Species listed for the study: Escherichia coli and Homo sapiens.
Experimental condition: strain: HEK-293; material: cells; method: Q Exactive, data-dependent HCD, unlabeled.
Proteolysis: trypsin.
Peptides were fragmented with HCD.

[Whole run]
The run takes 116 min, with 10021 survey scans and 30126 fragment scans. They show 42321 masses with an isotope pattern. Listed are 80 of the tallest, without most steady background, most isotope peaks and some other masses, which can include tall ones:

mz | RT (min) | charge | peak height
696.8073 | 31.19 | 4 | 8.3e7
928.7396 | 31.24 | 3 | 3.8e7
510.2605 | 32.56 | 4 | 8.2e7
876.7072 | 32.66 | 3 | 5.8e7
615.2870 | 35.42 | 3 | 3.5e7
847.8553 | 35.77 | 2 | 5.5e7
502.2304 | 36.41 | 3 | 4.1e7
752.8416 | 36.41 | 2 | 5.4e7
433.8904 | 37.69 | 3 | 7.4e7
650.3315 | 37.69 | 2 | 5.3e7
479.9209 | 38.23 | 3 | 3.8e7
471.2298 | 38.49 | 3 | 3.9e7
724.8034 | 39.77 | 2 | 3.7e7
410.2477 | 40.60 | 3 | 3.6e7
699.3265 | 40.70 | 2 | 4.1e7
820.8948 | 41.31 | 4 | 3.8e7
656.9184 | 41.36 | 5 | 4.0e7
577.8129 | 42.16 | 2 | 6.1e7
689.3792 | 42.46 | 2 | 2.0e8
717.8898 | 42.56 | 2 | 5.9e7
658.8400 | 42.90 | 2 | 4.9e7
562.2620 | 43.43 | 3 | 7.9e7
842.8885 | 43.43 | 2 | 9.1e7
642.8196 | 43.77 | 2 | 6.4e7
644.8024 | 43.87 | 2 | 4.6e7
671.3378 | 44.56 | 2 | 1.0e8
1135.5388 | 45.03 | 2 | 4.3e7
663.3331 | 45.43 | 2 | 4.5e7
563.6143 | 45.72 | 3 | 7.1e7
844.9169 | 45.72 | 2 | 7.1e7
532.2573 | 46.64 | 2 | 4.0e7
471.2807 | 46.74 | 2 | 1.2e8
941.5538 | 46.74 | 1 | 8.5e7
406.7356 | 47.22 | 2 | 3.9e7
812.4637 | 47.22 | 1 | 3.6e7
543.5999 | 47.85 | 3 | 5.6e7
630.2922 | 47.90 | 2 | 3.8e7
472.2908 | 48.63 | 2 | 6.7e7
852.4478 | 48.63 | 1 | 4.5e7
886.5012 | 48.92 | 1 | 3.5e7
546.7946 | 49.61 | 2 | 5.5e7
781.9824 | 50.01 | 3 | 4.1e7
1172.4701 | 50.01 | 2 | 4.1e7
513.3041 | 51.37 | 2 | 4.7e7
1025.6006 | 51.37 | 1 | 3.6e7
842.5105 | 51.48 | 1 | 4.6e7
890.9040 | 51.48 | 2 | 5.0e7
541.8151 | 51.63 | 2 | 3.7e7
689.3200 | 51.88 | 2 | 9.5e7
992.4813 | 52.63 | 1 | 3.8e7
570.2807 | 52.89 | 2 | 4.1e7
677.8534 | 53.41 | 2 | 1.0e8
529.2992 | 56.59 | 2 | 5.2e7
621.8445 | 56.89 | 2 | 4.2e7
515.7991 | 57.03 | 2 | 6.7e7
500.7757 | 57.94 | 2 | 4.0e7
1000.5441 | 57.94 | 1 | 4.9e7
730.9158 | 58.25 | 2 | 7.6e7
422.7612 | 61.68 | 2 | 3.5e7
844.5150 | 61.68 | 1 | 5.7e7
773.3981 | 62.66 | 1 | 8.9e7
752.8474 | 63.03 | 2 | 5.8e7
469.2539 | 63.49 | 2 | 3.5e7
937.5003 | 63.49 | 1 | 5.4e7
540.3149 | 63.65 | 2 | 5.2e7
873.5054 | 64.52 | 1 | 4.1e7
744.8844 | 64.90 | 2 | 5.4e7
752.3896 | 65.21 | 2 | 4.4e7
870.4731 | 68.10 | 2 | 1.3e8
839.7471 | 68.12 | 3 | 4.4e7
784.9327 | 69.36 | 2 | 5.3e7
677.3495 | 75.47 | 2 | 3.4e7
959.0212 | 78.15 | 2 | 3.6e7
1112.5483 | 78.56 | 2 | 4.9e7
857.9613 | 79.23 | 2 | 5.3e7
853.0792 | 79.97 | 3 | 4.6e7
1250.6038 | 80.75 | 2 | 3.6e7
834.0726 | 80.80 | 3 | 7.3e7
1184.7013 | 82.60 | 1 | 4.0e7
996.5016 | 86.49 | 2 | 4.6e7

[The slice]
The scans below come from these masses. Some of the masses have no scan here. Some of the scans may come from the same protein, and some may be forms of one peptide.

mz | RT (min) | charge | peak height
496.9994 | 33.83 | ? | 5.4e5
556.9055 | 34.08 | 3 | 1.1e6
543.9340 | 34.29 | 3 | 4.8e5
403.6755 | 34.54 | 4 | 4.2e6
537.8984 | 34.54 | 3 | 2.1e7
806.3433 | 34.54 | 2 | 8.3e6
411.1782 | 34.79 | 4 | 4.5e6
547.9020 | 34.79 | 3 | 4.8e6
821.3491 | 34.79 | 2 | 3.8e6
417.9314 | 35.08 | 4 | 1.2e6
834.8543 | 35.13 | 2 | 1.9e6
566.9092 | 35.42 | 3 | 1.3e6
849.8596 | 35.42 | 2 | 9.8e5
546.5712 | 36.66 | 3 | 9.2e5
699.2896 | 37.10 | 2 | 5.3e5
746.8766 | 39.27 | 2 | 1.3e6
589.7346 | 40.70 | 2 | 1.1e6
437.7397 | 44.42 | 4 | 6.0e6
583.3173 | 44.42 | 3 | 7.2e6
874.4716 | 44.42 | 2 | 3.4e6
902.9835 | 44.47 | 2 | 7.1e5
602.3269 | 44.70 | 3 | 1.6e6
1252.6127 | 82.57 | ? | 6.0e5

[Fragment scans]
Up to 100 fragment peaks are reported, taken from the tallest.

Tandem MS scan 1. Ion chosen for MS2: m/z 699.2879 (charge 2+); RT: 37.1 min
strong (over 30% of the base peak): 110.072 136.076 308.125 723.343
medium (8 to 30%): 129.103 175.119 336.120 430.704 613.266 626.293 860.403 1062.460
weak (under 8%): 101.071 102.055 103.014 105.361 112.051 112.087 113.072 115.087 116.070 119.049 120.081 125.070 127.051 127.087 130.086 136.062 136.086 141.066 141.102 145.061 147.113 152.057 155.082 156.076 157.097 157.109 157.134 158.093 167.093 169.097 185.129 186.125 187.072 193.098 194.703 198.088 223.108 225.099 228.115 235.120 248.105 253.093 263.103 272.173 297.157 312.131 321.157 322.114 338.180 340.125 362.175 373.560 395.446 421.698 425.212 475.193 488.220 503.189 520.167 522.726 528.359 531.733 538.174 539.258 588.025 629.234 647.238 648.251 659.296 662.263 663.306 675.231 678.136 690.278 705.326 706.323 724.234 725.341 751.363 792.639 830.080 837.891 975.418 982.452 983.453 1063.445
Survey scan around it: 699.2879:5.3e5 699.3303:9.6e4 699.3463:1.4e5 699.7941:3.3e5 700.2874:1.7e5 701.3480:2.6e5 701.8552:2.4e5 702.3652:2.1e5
Interpreted peaks: y1 +R (175.119), y2 +Y (338.180), y3 +S (425.212), y5 +GG (539.258), y6 +S (626.293), y7 +P (723.343), y7++ (362.175), y8 +H (860.403), y8++ (430.704), y9 +D (975.418), y9++ (488.220), y10 +S (1062.460), y10++ (531.733), y11++ +Y (613.266), b2 +(cam)-DY (336.120), b4 +SD (538.174), b5 +H (675.231), y1-H2O (157.109), y1-NH3 (158.093), y2-NH3 (321.157), y7-H2O (705.326), y7-NH3 (706.323), y8-H2O++ (421.698), y10-H2O++ (522.726), b4-H2O (520.167), a1 (145.061), a2 (308.125), a5 (647.238), parent-H2O++ (690.278), internal-DH-CO (225.099), internal-HP (235.120), internal-DH (253.093), internal-SDH-H2O (322.114), internal-SDH (340.125), internal-YSDH (503.189), H immonium (110.072), R-NH3 immonium (112.087), Y immonium (136.076)
Call: (cam)-DYSDHPSGGSYR - moderate, 80%; or D(cam)YSDHPSGGSYR - very low, 5%
Too few site-determining ions to place the modification firmly.

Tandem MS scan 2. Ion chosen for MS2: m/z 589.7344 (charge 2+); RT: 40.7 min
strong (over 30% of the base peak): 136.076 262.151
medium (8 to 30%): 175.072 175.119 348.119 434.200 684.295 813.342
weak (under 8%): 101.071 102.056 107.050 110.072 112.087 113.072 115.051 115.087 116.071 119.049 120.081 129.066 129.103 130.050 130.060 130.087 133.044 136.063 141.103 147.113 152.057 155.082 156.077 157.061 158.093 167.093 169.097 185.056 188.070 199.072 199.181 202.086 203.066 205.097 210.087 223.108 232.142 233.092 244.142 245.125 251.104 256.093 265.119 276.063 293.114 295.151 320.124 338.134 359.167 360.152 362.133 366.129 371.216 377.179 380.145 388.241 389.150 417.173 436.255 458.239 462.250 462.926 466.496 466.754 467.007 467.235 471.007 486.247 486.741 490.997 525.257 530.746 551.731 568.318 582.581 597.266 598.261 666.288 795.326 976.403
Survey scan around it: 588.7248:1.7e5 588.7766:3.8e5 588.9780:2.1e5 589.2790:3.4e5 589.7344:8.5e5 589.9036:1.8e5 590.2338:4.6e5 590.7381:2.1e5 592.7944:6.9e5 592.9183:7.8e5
Interpreted peaks: y1 +R (175.119), y2 +S (262.151), y3 +N(deam) (377.179), y4 +G (434.200), y5 +Y (597.266), y6 +S (684.295), y7 +E (813.342), y8 +Y (976.403), b2 +DS (203.066), b3 +Y (366.129), y1-NH3 (158.093), y2-H2O (244.142), y2-NH3 (245.125), y3-H2O (359.167), y3-NH3 (360.152), y4-NH3 (417.173), y6-H2O (666.288), y7-H2O (795.326), b2-H2O (185.056), b3-H2O (348.119), a2 (175.072), a3 (338.134), internal-SY-CO (223.108), internal-SY-H2O (233.092), internal-SY (251.104), internal-YE-CO (265.119), internal-YE (293.114), internal-SYE-H2O (362.133), internal-SYE (380.145), E immonium (102.056), R-NH3 immonium (112.087), Y immonium (136.076)
Call: DSYESYGN(deam)SR - very high, 99%

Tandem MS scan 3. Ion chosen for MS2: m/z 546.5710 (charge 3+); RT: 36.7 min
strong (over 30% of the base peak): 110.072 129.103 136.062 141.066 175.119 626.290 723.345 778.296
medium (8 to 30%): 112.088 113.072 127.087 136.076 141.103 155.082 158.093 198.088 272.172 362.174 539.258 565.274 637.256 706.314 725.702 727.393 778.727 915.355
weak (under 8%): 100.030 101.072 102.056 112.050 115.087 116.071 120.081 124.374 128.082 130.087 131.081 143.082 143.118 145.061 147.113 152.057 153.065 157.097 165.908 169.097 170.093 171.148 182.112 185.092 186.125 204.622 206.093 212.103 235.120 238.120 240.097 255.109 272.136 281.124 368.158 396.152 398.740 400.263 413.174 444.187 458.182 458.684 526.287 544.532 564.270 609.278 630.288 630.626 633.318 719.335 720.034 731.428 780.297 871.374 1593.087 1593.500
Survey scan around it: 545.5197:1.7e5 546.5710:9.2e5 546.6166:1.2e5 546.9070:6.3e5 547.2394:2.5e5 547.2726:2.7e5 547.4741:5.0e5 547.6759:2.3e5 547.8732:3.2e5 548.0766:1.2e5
Interpreted peaks: none made
Call: no peptide assigned

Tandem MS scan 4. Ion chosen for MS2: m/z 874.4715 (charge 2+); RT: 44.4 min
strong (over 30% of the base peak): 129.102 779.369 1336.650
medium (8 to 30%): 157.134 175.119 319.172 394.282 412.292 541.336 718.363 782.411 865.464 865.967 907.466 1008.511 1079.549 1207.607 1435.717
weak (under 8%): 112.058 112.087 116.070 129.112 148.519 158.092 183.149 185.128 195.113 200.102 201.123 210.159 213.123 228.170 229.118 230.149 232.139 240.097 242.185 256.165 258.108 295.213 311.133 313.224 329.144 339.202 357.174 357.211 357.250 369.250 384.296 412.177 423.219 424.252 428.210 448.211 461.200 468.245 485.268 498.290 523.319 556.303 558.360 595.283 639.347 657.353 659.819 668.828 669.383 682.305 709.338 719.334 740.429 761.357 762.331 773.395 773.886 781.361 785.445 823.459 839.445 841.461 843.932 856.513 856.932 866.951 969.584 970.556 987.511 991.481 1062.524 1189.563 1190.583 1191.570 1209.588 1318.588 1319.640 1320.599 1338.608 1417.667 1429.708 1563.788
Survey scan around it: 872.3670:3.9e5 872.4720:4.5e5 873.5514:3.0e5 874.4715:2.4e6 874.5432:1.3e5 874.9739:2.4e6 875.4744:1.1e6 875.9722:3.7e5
Interpreted peaks: y1 +R (175.119), y2 +G (232.139), y3 +S (319.172), y4 +E (448.211), y5 +F (595.283), y7 +PS (779.369), y8 +K (907.466), y9 +T (1008.511), y10 +A (1079.549), y11 +Q (1207.607), y12 +E (1336.650), y12++ (668.828), y13 +V (1435.717), y13++ (718.363), y14++ +K (782.411), b2 +AI (185.128), b3 +K (313.224), b4 +V (412.292), b5 +E (541.336), b7 +QA (740.429), y1-NH3 (158.092), y7-H2O (761.357), y9-NH3 (991.481), y10-NH3 (1062.524), y11-NH3 (1190.583), y12-H2O++ (659.819), b3-H2O (295.213), b4-H2O (394.282), b5-H2O (523.319), a2 (157.134), a4 (384.296), parent-H2O++ (865.464), internal-QA (200.102), internal-VE-CO (201.123), internal-KV (228.170), internal-VE (229.118), internal-TK (230.149), internal-EQ-H2O (240.097), internal-IK (242.185), internal-EQ (258.108), internal-EQA-H2O (311.133), internal-EQA (329.144), internal-KVE-H2O (339.202), internal-VEQ (357.174), internal-KVE (357.211), internal-PSFE (461.200), internal-KVEQ (485.268), R-NH3 immonium (112.087), R immonium (129.112), parent-H2O++ M+1 (865.967)
Call: AIKVEQATKPSFESGR - very high, 99%

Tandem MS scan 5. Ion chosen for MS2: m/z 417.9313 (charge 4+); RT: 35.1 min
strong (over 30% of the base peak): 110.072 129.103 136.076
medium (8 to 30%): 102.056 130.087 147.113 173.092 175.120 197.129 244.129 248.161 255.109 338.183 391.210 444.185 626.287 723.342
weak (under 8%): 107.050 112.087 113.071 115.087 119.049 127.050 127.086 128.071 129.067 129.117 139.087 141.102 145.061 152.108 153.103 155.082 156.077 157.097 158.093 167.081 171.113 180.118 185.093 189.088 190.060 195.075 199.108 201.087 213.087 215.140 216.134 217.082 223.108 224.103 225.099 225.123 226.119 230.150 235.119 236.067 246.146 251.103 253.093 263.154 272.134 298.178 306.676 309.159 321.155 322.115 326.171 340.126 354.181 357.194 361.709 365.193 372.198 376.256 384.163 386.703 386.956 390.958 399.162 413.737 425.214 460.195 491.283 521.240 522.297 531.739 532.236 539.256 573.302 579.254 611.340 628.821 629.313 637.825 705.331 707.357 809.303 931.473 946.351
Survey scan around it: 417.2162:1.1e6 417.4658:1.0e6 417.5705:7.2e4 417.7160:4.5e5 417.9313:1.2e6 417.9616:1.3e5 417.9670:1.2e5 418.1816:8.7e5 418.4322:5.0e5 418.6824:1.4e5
Interpreted peaks: y1 +R (175.120), y2 +Y (338.183), y3 +S (425.214), y5 +GG (539.256), y6 +S (626.287), y7 +P (723.342), y10++ +SDH (531.739), b2 +DR (272.134), b3 +D(cam) (444.185), b6 +YSD (809.303), b7 +H (946.351), y1-NH3 (158.093), y2-NH3 (321.155), y5-H2O (521.240), y7-H2O (705.331), b2-NH3 (255.109), internal-SDH-H2O (322.115), internal-SDH (340.126), internal-RD(cam)YS (579.254), H immonium (110.072), R-NH3 immonium (112.087), Y immonium (136.076), y10++ M+1 (532.236)
Call: DRD(cam)YSDHPSGGSYR - low, 40%; or (cam)-DRDYSDHPSGGSYR - very low, 30%; or another sequence or form - very low, 30%
Too few site-determining ions to place the modification firmly.

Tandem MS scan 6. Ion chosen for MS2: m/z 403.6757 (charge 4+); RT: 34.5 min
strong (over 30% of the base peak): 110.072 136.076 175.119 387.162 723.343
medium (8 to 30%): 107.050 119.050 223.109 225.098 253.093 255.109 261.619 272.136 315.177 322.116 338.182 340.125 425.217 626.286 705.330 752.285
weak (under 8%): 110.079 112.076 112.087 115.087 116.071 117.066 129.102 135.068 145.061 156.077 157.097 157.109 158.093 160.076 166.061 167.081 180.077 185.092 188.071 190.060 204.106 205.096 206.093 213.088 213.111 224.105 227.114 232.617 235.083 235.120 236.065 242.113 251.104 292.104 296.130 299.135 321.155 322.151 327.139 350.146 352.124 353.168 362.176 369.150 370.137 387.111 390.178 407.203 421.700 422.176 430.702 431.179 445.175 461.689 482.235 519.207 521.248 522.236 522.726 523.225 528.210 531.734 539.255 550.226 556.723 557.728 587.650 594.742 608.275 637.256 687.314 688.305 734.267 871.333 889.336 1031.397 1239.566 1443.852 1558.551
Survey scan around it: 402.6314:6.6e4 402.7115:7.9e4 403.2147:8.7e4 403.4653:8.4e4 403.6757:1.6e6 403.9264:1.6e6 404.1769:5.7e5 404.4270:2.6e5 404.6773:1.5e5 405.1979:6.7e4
Interpreted peaks: y1 +R (175.119), y2 +Y (338.182), y3 +S (425.217), y3++ (213.111), y4 +G (482.235), y5 +G (539.255), y6 +S (626.286), y7 +P (723.343), y7++ (362.176), y8++ +H (430.702), y10++ +SD (531.734), b2 +DR (272.136), b3 +D (387.162), b4 +Y (550.226), b5 +S (637.256), b6 +D (752.285), b7 +H (889.336), b7++ (445.175), y1-H2O (157.109), y1-NH3 (158.093), y2-NH3 (321.155), y3-H2O (407.203), y3-H2O++ (204.106), y4-H2O++ (232.617), y5-H2O (521.248), y5-NH3 (522.236), y5-NH3++ (261.619), y6-H2O (608.275), y7-H2O (705.330), y7-H2O++ (353.168), y8-H2O++ (421.700), y10-H2O++ (522.726), y10-NH3++ (523.225), b2-NH3 (255.109), b3-H2O (369.150), b3-NH3 (370.137), b6-H2O (734.267), b7-H2O (871.333), b9-H2O++ (528.210), b10-H2O++ (556.723), internal-SG-CO (117.066), internal-SG (145.061), internal-PS-CO (157.097), internal-PS-H2O (167.081), internal-PS (185.092), internal-YS-CO (223.109), internal-PSG-H2O (224.105), internal-DH-CO (225.098), internal-HP (235.120), internal-PSG (242.113), internal-YS (251.104), internal-DH (253.093), internal-PSGG (299.135), internal-SDH-H2O (322.116), internal-HPS (322.151), internal-SDH (340.125), internal-DHP (350.146), H immonium (110.072), R-NH3 immonium (112.087), Y immonium (136.076)
Call: DRDYSDHPSGGSYR - very high, 99%

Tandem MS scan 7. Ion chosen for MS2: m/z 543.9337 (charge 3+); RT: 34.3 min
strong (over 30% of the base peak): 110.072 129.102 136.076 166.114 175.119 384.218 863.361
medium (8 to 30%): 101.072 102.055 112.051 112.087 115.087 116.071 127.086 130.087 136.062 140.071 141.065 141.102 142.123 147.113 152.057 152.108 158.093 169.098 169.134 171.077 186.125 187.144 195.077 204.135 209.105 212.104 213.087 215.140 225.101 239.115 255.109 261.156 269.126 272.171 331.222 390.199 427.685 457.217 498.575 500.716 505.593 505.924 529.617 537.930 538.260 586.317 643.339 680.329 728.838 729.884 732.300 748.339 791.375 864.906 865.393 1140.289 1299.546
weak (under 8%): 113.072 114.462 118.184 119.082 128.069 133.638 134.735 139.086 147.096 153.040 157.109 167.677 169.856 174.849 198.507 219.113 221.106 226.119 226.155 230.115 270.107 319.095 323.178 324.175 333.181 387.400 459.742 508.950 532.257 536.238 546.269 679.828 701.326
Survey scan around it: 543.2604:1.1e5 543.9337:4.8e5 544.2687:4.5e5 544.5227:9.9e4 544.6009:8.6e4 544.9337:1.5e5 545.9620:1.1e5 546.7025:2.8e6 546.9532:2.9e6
Interpreted peaks: y1 +R (175.119), y2 +R (331.222), y2++ (166.114), y6++ (384.218), y11++ (679.828), y12+++ +R (505.593), b4 (457.217), b6 +YQ (748.339), b7 +D (863.361), b8++ +H (500.716), b9++ +A (536.238), y1-H2O (157.109), y1-NH3 (158.093), b2-NH3 (255.109), parent-H2O+++ (537.930), parent-NH3+++ (538.260), Q immonium (101.072), H immonium (110.072), R-NH3 immonium (112.087), Y immonium (136.076), y12+++ M+1 (505.924), y11++ M+1 (680.329)
Call: DRGQYQDHAIDRR - very high, 99%

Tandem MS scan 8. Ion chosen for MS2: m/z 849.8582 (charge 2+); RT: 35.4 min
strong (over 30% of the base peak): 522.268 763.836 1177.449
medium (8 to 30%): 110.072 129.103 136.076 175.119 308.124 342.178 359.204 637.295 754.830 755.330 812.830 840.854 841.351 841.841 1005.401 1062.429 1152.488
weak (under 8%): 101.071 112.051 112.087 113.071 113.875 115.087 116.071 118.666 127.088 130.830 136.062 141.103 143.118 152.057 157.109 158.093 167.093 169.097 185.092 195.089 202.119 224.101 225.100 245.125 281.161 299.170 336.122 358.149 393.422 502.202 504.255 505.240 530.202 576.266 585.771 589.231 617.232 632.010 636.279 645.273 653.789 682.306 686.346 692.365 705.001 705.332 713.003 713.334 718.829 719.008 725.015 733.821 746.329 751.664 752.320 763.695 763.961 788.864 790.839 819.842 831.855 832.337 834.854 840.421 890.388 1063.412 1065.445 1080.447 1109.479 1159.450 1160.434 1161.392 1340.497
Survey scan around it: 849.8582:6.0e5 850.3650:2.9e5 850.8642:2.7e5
Interpreted peaks: y1 +R (175.119), y3 +PS (359.204), y4 +Y (522.268), y5 +D (637.295), y6 +D (752.320), y11++ (653.789), y12++ +G (682.306), y13++ +Y (763.836), b2 +(cam)-DY (336.122), b4 +GH (530.202), b5 +S (617.232), b9 (1062.429), b10 +D (1177.449), b10++ (589.231), b11 +Y (1340.497), y1-H2O (157.109), y1-NH3 (158.093), y2-NH3 (245.125), y3-NH3 (342.178), y4-H2O (504.255), y4-NH3 (505.240), y9-NH3 (1065.445), y10-NH3 (1152.488), y10-H2O++ (576.266), y11-NH3++ (645.273), y13-H2O++ (754.830), y13-NH3++ (755.330), b10-H2O (1159.450), b10-NH3 (1160.434), a2 (308.124), a4 (502.202), parent-H2O++ (840.854), parent-NH3++ (841.351), internal-GH-CO (167.093), internal-PS (185.092), internal-GH (195.089), internal-HS (225.100), internal-YGH (358.149), H immonium (110.072), R-NH3 immonium (112.087), Y immonium (136.076)
Call: (cam)-DYGHSSSRDDYPSR - moderate, 80%; or D(cam)YGHSSSRDDYPSR - very low, 5%
Too few site-determining ions to place the modification firmly.

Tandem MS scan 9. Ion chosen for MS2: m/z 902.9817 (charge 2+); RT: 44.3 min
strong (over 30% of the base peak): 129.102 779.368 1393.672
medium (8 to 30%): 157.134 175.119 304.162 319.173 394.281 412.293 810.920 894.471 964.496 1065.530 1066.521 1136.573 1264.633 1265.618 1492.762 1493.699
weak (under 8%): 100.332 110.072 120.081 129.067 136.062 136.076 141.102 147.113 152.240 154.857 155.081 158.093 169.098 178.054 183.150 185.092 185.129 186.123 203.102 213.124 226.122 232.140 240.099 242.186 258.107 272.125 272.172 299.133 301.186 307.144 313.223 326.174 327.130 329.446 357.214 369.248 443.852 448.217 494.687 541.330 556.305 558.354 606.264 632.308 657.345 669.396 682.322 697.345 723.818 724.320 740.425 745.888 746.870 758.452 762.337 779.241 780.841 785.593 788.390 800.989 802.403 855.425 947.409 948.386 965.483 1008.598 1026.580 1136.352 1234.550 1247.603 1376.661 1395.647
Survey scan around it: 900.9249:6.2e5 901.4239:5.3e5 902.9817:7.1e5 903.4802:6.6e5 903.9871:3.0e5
Against scan 4, this peptide measures about 57.02 Da heavier. Recurring here: scan 4's b4, b5, b7, y1, y2, y3, y4 and y7. Shifted by that mass: scan 4's y8 to 964.496, y9 to 1065.530, y10 to 1136.573, y11 to 1264.633, y12 to 1393.672.
Interpreted peaks: y1 +R (175.119), y2 +G (232.140), y3 +S (319.173), y4 +E (448.217), y6 +SF (682.322), y7 +P (779.368), y8 +K(cam) (964.496), y9 +T (1065.530), y10 +A (1136.573), y11 +Q (1264.633), y12 +E (1393.672), y12++ (697.345), y13 +V (1492.762), y13++ (746.870), y14++ +K (810.920), b2 +AI (185.129), b3 +K (313.223), b4 +V (412.293), b5 +E (541.330), b6 +Q (669.396), b7 +A (740.425), b9 +TK(cam) (1026.580), y1-NH3 (158.093), y7-NH3 (762.337), y11-NH3 (1247.603), y12-NH3 (1376.661), y14-NH3++ (802.403), b4-H2O (394.281), b9-H2O (1008.598), a2 (157.134), parent-NH3++ (894.471), internal-PS (185.092), internal-EQ-H2O (240.099), internal-IK (242.186), internal-EQ (258.107), internal-KVE (357.214), F immonium (120.081)
Call: AIKVEQATK(cam)PSFESGR - high, 90%

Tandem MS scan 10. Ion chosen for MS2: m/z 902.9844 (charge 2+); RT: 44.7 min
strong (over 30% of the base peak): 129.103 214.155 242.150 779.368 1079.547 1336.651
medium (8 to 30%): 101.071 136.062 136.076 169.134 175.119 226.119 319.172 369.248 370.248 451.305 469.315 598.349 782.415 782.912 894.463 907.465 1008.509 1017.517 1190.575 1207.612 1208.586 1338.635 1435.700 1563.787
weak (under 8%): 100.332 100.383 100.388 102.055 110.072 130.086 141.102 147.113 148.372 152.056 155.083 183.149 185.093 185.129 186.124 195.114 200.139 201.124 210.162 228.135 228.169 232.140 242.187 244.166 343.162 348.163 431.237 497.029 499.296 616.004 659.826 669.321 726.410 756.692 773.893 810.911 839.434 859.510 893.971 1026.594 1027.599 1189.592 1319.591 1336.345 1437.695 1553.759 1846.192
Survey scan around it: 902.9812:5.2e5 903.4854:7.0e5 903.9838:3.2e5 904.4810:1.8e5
Same precursor as scan 9 and at about the same time. A modification may sit on another residue here, which would move the fragments between the two sites. Recurring here: scan 9's b9, y1, y2, y3 and y7.
Interpreted peaks: y1 +R (175.119), y2 +G (232.140), y3 +S (319.172), y7 (779.368), y8 +K (907.465), y9 +T (1008.509), y10 +A (1079.547), y11 +Q (1207.612), y12 +E (1336.651), y13 +V (1435.700), y14 +K (1563.787), y14++ (782.415), b2 +(cam)-AI (242.150), b3 +K (370.248), b4 +V (469.315), b5 +E (598.349), b6 +Q (726.410), b9 +ATK (1026.594), y11-H2O (1189.592), y11-NH3 (1190.575), y12-H2O++ (659.826), y14-NH3++ (773.893), b4-H2O (451.305), a1 (101.071), a2 (214.155), parent-H2O++ (893.971), parent-NH3++ (894.463), internal-PS (185.093), internal-KV (228.169), internal-IK (242.187), E immonium (102.055), y14++ M+1 (782.912), b9 M+1 (1027.599)
Call: (cam)-AIKVEQATKPSFESGR - moderate, 65%; or another sequence or form - very low, 35%

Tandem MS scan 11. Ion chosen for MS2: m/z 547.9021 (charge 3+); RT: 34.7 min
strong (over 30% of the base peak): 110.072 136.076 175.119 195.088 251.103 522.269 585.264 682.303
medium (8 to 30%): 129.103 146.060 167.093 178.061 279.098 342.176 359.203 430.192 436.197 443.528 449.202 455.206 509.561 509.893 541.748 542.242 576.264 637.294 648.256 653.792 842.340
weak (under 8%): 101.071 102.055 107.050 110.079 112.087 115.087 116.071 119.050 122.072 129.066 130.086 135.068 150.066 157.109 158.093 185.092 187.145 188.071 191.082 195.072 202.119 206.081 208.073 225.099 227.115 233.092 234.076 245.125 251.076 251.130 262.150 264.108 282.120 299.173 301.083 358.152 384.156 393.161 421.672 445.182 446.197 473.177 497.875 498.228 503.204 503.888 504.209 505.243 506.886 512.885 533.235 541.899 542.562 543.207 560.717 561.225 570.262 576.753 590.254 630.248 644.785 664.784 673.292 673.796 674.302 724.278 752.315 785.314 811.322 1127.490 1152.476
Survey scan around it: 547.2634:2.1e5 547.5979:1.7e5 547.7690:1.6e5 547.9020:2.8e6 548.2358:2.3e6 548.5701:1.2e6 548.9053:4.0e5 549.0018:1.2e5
Interpreted peaks: y1 +R (175.119), y2 +S (262.150), y3 +P (359.203), y4 +Y (522.269), y5 +D (637.294), y6 +D (752.315), y8++ +SR (498.228), y9++ +S (541.748), y10++ +S (585.264), y11++ +H (653.792), y11+++ (436.197), y12++ +G (682.303), y12+++ (455.206), y13+++ +Y (509.561), b2 +DY (279.098), b4 +GH (473.177), b9++ (503.204), b10++ +D (560.717), y1-H2O (157.109), y1-NH3 (158.093), y2-NH3 (245.125), y3-NH3 (342.176), y4-NH3 (505.243), y7-NH3++ (446.197), y9-NH3++ (533.235), y10-NH3++ (576.753), y11-H2O++ (644.785), y12-H2O++ (673.292), y12-NH3++ (673.796), a2 (251.103), a4 (445.182), parent-H2O+++ (541.899), internal-GH-CO (167.093), internal-PS (185.092), internal-GH (195.088), internal-HS (225.099), internal-GHS-H2O (264.108), internal-GHS (282.120), internal-YGH (358.152), H immonium (110.072), R-NH3 immonium (112.087), Y immonium (136.076), y13+++ M+1 (509.893), y12-NH3++ M+1 (674.302)
Call: DYGHSSSRDDYPSR - very high, 99%

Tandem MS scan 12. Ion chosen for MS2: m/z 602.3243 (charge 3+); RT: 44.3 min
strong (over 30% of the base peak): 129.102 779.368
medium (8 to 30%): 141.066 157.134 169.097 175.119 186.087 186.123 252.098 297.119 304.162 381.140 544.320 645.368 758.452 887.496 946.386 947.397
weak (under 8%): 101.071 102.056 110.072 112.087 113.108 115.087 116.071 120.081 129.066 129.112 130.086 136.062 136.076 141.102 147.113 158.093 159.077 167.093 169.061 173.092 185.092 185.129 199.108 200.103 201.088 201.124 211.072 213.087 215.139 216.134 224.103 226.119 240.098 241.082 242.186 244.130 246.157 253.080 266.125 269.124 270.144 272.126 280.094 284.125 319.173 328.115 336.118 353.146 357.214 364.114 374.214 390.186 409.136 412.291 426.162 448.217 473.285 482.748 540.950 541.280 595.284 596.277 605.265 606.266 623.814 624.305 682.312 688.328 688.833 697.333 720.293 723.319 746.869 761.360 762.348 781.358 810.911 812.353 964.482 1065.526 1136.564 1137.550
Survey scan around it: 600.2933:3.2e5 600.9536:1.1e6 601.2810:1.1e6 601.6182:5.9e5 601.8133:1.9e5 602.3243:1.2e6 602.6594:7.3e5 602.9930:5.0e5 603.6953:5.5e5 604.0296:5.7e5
Same neutral mass as scan 9, at another charge and at about the same time. Shared peaks include that scan's y6, y7, y8, y9, y10, y12++, y13++ and y14++.
Interpreted peaks: y1 +R (175.119), y3 +SG (319.173), y4 +E (448.217), y5 +F (595.284), y6 +S (682.312), y7 +P (779.368), y7++ (390.186), y8 +K(cam) (964.482), y8++ (482.748), y9 +T (1065.526), y10 +A (1136.564), y12++ +EQ (697.333), y13++ +V (746.869), y14++ +K (810.911), y14+++ (540.950), b2 +AI (185.129), b4 +KV (412.291), y1-NH3 (158.093), y7-H2O (761.360), y7-NH3 (762.348), y11-H2O++ (623.814), y11-NH3++ (624.305), y12-H2O++ (688.328), y12-NH3++ (688.833), a2 (157.134), internal-KVE (357.214), Q immonium (101.071), E immonium (102.056), R-NH3 immonium (112.087), F immonium (120.081), R immonium (129.112), y14+++ M+1 (541.280)
Call: AIKVEQATK(cam)PSFESGR - high, 90%

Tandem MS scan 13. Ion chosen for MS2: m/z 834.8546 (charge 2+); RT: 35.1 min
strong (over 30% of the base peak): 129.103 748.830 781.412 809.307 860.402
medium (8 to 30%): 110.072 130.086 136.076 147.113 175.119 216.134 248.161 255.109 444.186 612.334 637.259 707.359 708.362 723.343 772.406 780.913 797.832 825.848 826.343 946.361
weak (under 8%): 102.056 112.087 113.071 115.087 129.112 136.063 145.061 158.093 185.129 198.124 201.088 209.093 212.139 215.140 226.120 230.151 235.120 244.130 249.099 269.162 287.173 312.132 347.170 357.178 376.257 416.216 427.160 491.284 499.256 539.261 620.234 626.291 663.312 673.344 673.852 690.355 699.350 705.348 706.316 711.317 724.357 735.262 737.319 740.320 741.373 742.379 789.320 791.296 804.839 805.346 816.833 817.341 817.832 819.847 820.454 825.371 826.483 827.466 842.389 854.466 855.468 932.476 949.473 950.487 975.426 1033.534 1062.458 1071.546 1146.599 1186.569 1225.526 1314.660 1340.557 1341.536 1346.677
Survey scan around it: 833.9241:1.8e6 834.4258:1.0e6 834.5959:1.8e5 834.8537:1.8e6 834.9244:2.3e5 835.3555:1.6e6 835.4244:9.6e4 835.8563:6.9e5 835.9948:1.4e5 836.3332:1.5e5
Relative to scan 6, this peptide measures about 57.02 Da heavier. Recurring here: scan 6's y1, y5, y6 and y7. Shifted by that mass: scan 6's b3 to 444.186, b6 to 809.307, b7 to 946.361.
Interpreted peaks: y1 +R (175.119), y5 (539.261), y6 +S (626.291), y7 +P (723.343), y8 +H (860.402), y9 +D (975.426), y10 +S (1062.458), y11 +Y (1225.526), y12 +D (1340.557), y13++ +R (748.830), b3 +(cam)-DRD (444.186), b6 +YSD (809.307), b7 +H (946.361), y1-NH3 (158.093), y7-NH3 (706.316), y8-H2O (842.389), y13-NH3++ (740.320), b2-NH3 (312.132), b3-NH3 (427.160), b6-H2O (791.296), a1 (145.061), parent-H2O++ (825.848), parent-NH3++ (826.343), internal-HP (235.120), H immonium (110.072), R-NH3 immonium (112.087), R immonium (129.112), Y immonium (136.076)
Call: (cam)-DRDYSDHPSGGSYR - moderate, 70%; or D(cam)RDYSDHPSGGSYR - very low, 15%
Too few site-determining ions to place the modification firmly.

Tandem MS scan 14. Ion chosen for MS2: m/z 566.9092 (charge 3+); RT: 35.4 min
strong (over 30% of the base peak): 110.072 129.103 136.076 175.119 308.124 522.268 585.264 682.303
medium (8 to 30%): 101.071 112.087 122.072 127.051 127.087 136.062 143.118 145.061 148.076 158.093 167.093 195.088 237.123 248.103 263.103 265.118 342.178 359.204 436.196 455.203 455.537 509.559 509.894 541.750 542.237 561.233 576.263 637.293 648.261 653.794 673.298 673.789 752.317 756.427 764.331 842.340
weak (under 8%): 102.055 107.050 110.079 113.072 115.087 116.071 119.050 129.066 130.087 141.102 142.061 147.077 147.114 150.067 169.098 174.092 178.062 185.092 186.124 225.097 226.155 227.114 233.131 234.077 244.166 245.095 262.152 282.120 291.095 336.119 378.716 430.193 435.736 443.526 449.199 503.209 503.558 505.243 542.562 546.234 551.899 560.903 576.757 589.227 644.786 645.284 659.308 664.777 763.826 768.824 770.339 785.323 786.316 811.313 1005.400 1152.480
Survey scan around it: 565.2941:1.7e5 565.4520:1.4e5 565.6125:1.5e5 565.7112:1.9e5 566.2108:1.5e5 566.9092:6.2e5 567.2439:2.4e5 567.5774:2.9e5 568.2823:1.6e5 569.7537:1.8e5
Against scan 11, this peptide measures about 57.02 Da heavier. Recurring here: that scan's y6, y9++, y10++, y11++, y11+++, y12++, y12+++ and y13+++. Shifted by that mass, divided by the ion's charge: that scan's b2 to 336.119, b10++ to 589.227.
Interpreted peaks: y1 +R (175.119), y2 +S (262.152), y3 +P (359.204), y4 +Y (522.268), y5 +D (637.293), y6 +D (752.317), y9++ +SSR (541.750), y10++ +S (585.264), y11++ +H (653.794), y11+++ (436.196), y12++ +G (682.303), y12+++ (455.203), y13++ +Y (763.826), y13+++ (509.559), b2 +(cam)-DY (336.119), b10++ (589.227), y1-NH3 (158.093), y3-NH3 (342.178), y4-NH3 (505.243), y10-NH3 (1152.480), y10-H2O++ (576.263), y10-NH3++ (576.757), y11-H2O++ (644.786), y11-NH3++ (645.284), y12-H2O++ (673.298), y12-NH3++ (673.789), a1 (145.061), a2 (308.124), parent-H2O+++ (560.903), parent-NH3+++ (561.233), internal-GH-CO (167.093), internal-PS (185.092), internal-GH (195.088), internal-HS (225.097), internal-GHS (282.120), H immonium (110.072), R-NH3 immonium (112.087), Y immonium (136.076), y12+++ M+1 (455.537), y13+++ M+1 (509.894), y13++ M+1 (764.331)
Call: (cam)-DYGHSSSRDDYPSR - moderate, 70%; or D(cam)YGHSSSRDDYPSR - very low, 15%; or another sequence or form - very low, 15%
Too few site-determining ions to place the modification firmly.

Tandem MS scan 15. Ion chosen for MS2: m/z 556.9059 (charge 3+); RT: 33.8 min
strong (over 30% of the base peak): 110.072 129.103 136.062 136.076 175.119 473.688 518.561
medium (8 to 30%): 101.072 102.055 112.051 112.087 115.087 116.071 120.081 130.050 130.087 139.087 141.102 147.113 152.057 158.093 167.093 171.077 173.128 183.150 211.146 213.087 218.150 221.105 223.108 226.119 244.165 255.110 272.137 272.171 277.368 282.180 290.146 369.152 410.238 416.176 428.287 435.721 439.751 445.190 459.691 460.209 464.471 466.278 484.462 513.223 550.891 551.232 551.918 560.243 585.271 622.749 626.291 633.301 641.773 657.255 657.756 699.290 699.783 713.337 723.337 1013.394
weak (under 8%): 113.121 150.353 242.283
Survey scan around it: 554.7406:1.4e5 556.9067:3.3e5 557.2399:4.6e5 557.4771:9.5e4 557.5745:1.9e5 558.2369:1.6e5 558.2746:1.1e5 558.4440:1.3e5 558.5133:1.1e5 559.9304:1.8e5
Compared with scan 6, this peptide measures about 57.02 Da heavier. Recurring here: scan 6's b2, y1, y6 and y7. Shifted by that mass, divided by the ion's charge: scan 6's b7++ to 473.688, y10++ to 560.243.
Interpreted peaks: y1 +R (175.119), y6 (626.291), y7 +P (723.337), y10++ +SDH(cam) (560.243), y11++ +Y (641.773), y12++ +D (699.290), y13+++ +R (518.561), b2 +DR (272.137), b7++ (473.688), b11++ (622.749), y1-NH3 (158.093), b2-NH3 (255.110), b3-H2O (369.152), b12-H2O++ (657.255), b12-NH3++ (657.756), parent-H2O+++ (550.891), parent-NH3+++ (551.232), H immonium (110.072), R-NH3 immonium (112.087), Y immonium (136.076)
Call: DRDYSDH(cam)PSGGSYR - low, 60%; or DRDYSD(cam)HPSGGSYR - very low, 15%; or another sequence or form - very low, 25%
Too few site-determining ions to place the modification firmly.

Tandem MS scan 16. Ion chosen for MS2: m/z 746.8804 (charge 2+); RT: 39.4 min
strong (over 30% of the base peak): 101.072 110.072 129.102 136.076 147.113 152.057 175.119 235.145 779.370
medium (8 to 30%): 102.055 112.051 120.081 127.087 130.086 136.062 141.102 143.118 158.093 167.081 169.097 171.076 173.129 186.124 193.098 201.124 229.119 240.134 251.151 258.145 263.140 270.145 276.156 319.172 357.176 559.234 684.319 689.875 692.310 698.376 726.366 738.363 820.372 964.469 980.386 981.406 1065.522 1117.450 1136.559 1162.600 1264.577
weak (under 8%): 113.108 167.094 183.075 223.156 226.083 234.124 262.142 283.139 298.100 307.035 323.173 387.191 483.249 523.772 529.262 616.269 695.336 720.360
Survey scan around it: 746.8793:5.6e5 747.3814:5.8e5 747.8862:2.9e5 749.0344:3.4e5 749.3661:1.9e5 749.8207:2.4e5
Compared with scan 4, the neutral mass is about 255.18 Da lighter. The peaks in common include scan 4's y1, y3 and y7.
Interpreted peaks: y1 +R (175.119), y3 +SG (319.172), y7 (779.370), y8 +K(cam) (964.469), y9 +T (1065.522), y10 +A (1136.559), b2 +VE (229.119), b3 +Q (357.176), b5 +AT (529.262), y1-NH3 (158.093), a2 (201.124), parent-NH3++ (738.363), Q immonium (101.072), E immonium (102.055), F immonium (120.081)
Call: VEQATK(cam)PSFESGR - moderate, 75%; or another sequence or form - very low, 25%

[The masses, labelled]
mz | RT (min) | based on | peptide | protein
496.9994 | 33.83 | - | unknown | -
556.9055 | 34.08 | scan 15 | DRDYSDH(cam)PSGGSYR (uncertain) | RBMX (or a close relative), if the peptide is right
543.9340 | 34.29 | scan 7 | DRGQYQDHAIDRR | SAFB2
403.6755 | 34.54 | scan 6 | DRDYSDHPSGGSYR | RBMX (or a close relative)
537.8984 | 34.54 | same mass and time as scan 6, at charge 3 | DRDYSDHPSGGSYR | RBMX (or a close relative)
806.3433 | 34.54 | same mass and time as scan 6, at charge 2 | DRDYSDHPSGGSYR | RBMX (or a close relative)
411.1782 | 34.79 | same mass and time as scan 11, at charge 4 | DYGHSSSRDDYPSR | RBMX (or a close relative)
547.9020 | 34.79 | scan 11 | DYGHSSSRDDYPSR | RBMX (or a close relative)
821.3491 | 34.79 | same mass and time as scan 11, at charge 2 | DYGHSSSRDDYPSR | RBMX (or a close relative)
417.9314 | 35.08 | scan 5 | DRD(cam)YSDHPSGGSYR (only a guess) | RBMX (or a close relative), if the peptide is right
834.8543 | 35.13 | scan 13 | (cam)-DRDYSDHPSGGSYR (site uncertain) | RBMX (or a close relative)
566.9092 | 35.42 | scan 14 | (cam)-DYGHSSSRDDYPSR (site uncertain) | RBMX (or a close relative)
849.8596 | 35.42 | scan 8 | (cam)-DYGHSSSRDDYPSR (site uncertain) | RBMX (or a close relative)
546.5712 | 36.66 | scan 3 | unknown | -
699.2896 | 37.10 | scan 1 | (cam)-DYSDHPSGGSYR (site uncertain) | RBMX (or a close relative)
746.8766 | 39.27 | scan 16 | VEQATK(cam)PSFESGR (uncertain) | RBMX, if the peptide is right
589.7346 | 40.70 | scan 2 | DSYESYGN(deam)SR | RBMX (or a close relative)
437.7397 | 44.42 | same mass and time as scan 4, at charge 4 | AIKVEQATKPSFESGR | RBMX
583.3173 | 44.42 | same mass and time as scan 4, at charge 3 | AIKVEQATKPSFESGR | RBMX
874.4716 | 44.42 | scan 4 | AIKVEQATKPSFESGR | RBMX
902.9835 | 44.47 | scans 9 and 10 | AIKVEQATK(cam)PSFESGR | RBMX
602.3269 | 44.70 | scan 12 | AIKVEQATK(cam)PSFESGR | RBMX
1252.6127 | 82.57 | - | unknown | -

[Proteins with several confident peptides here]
- Scans 1, 2, 4, 6, 8, 9, 11, 12, 13 and 14: 5 peptides of RNA-binding motif protein, X chromosome (RBMX, P38159, Homo sapiens). These scans cover residues 78-93, 245-258 and 269-292 of its 391 residues. 4 of the peptides could also come from a close relative. Scans 5, 10, 15 and 16 may belong here too.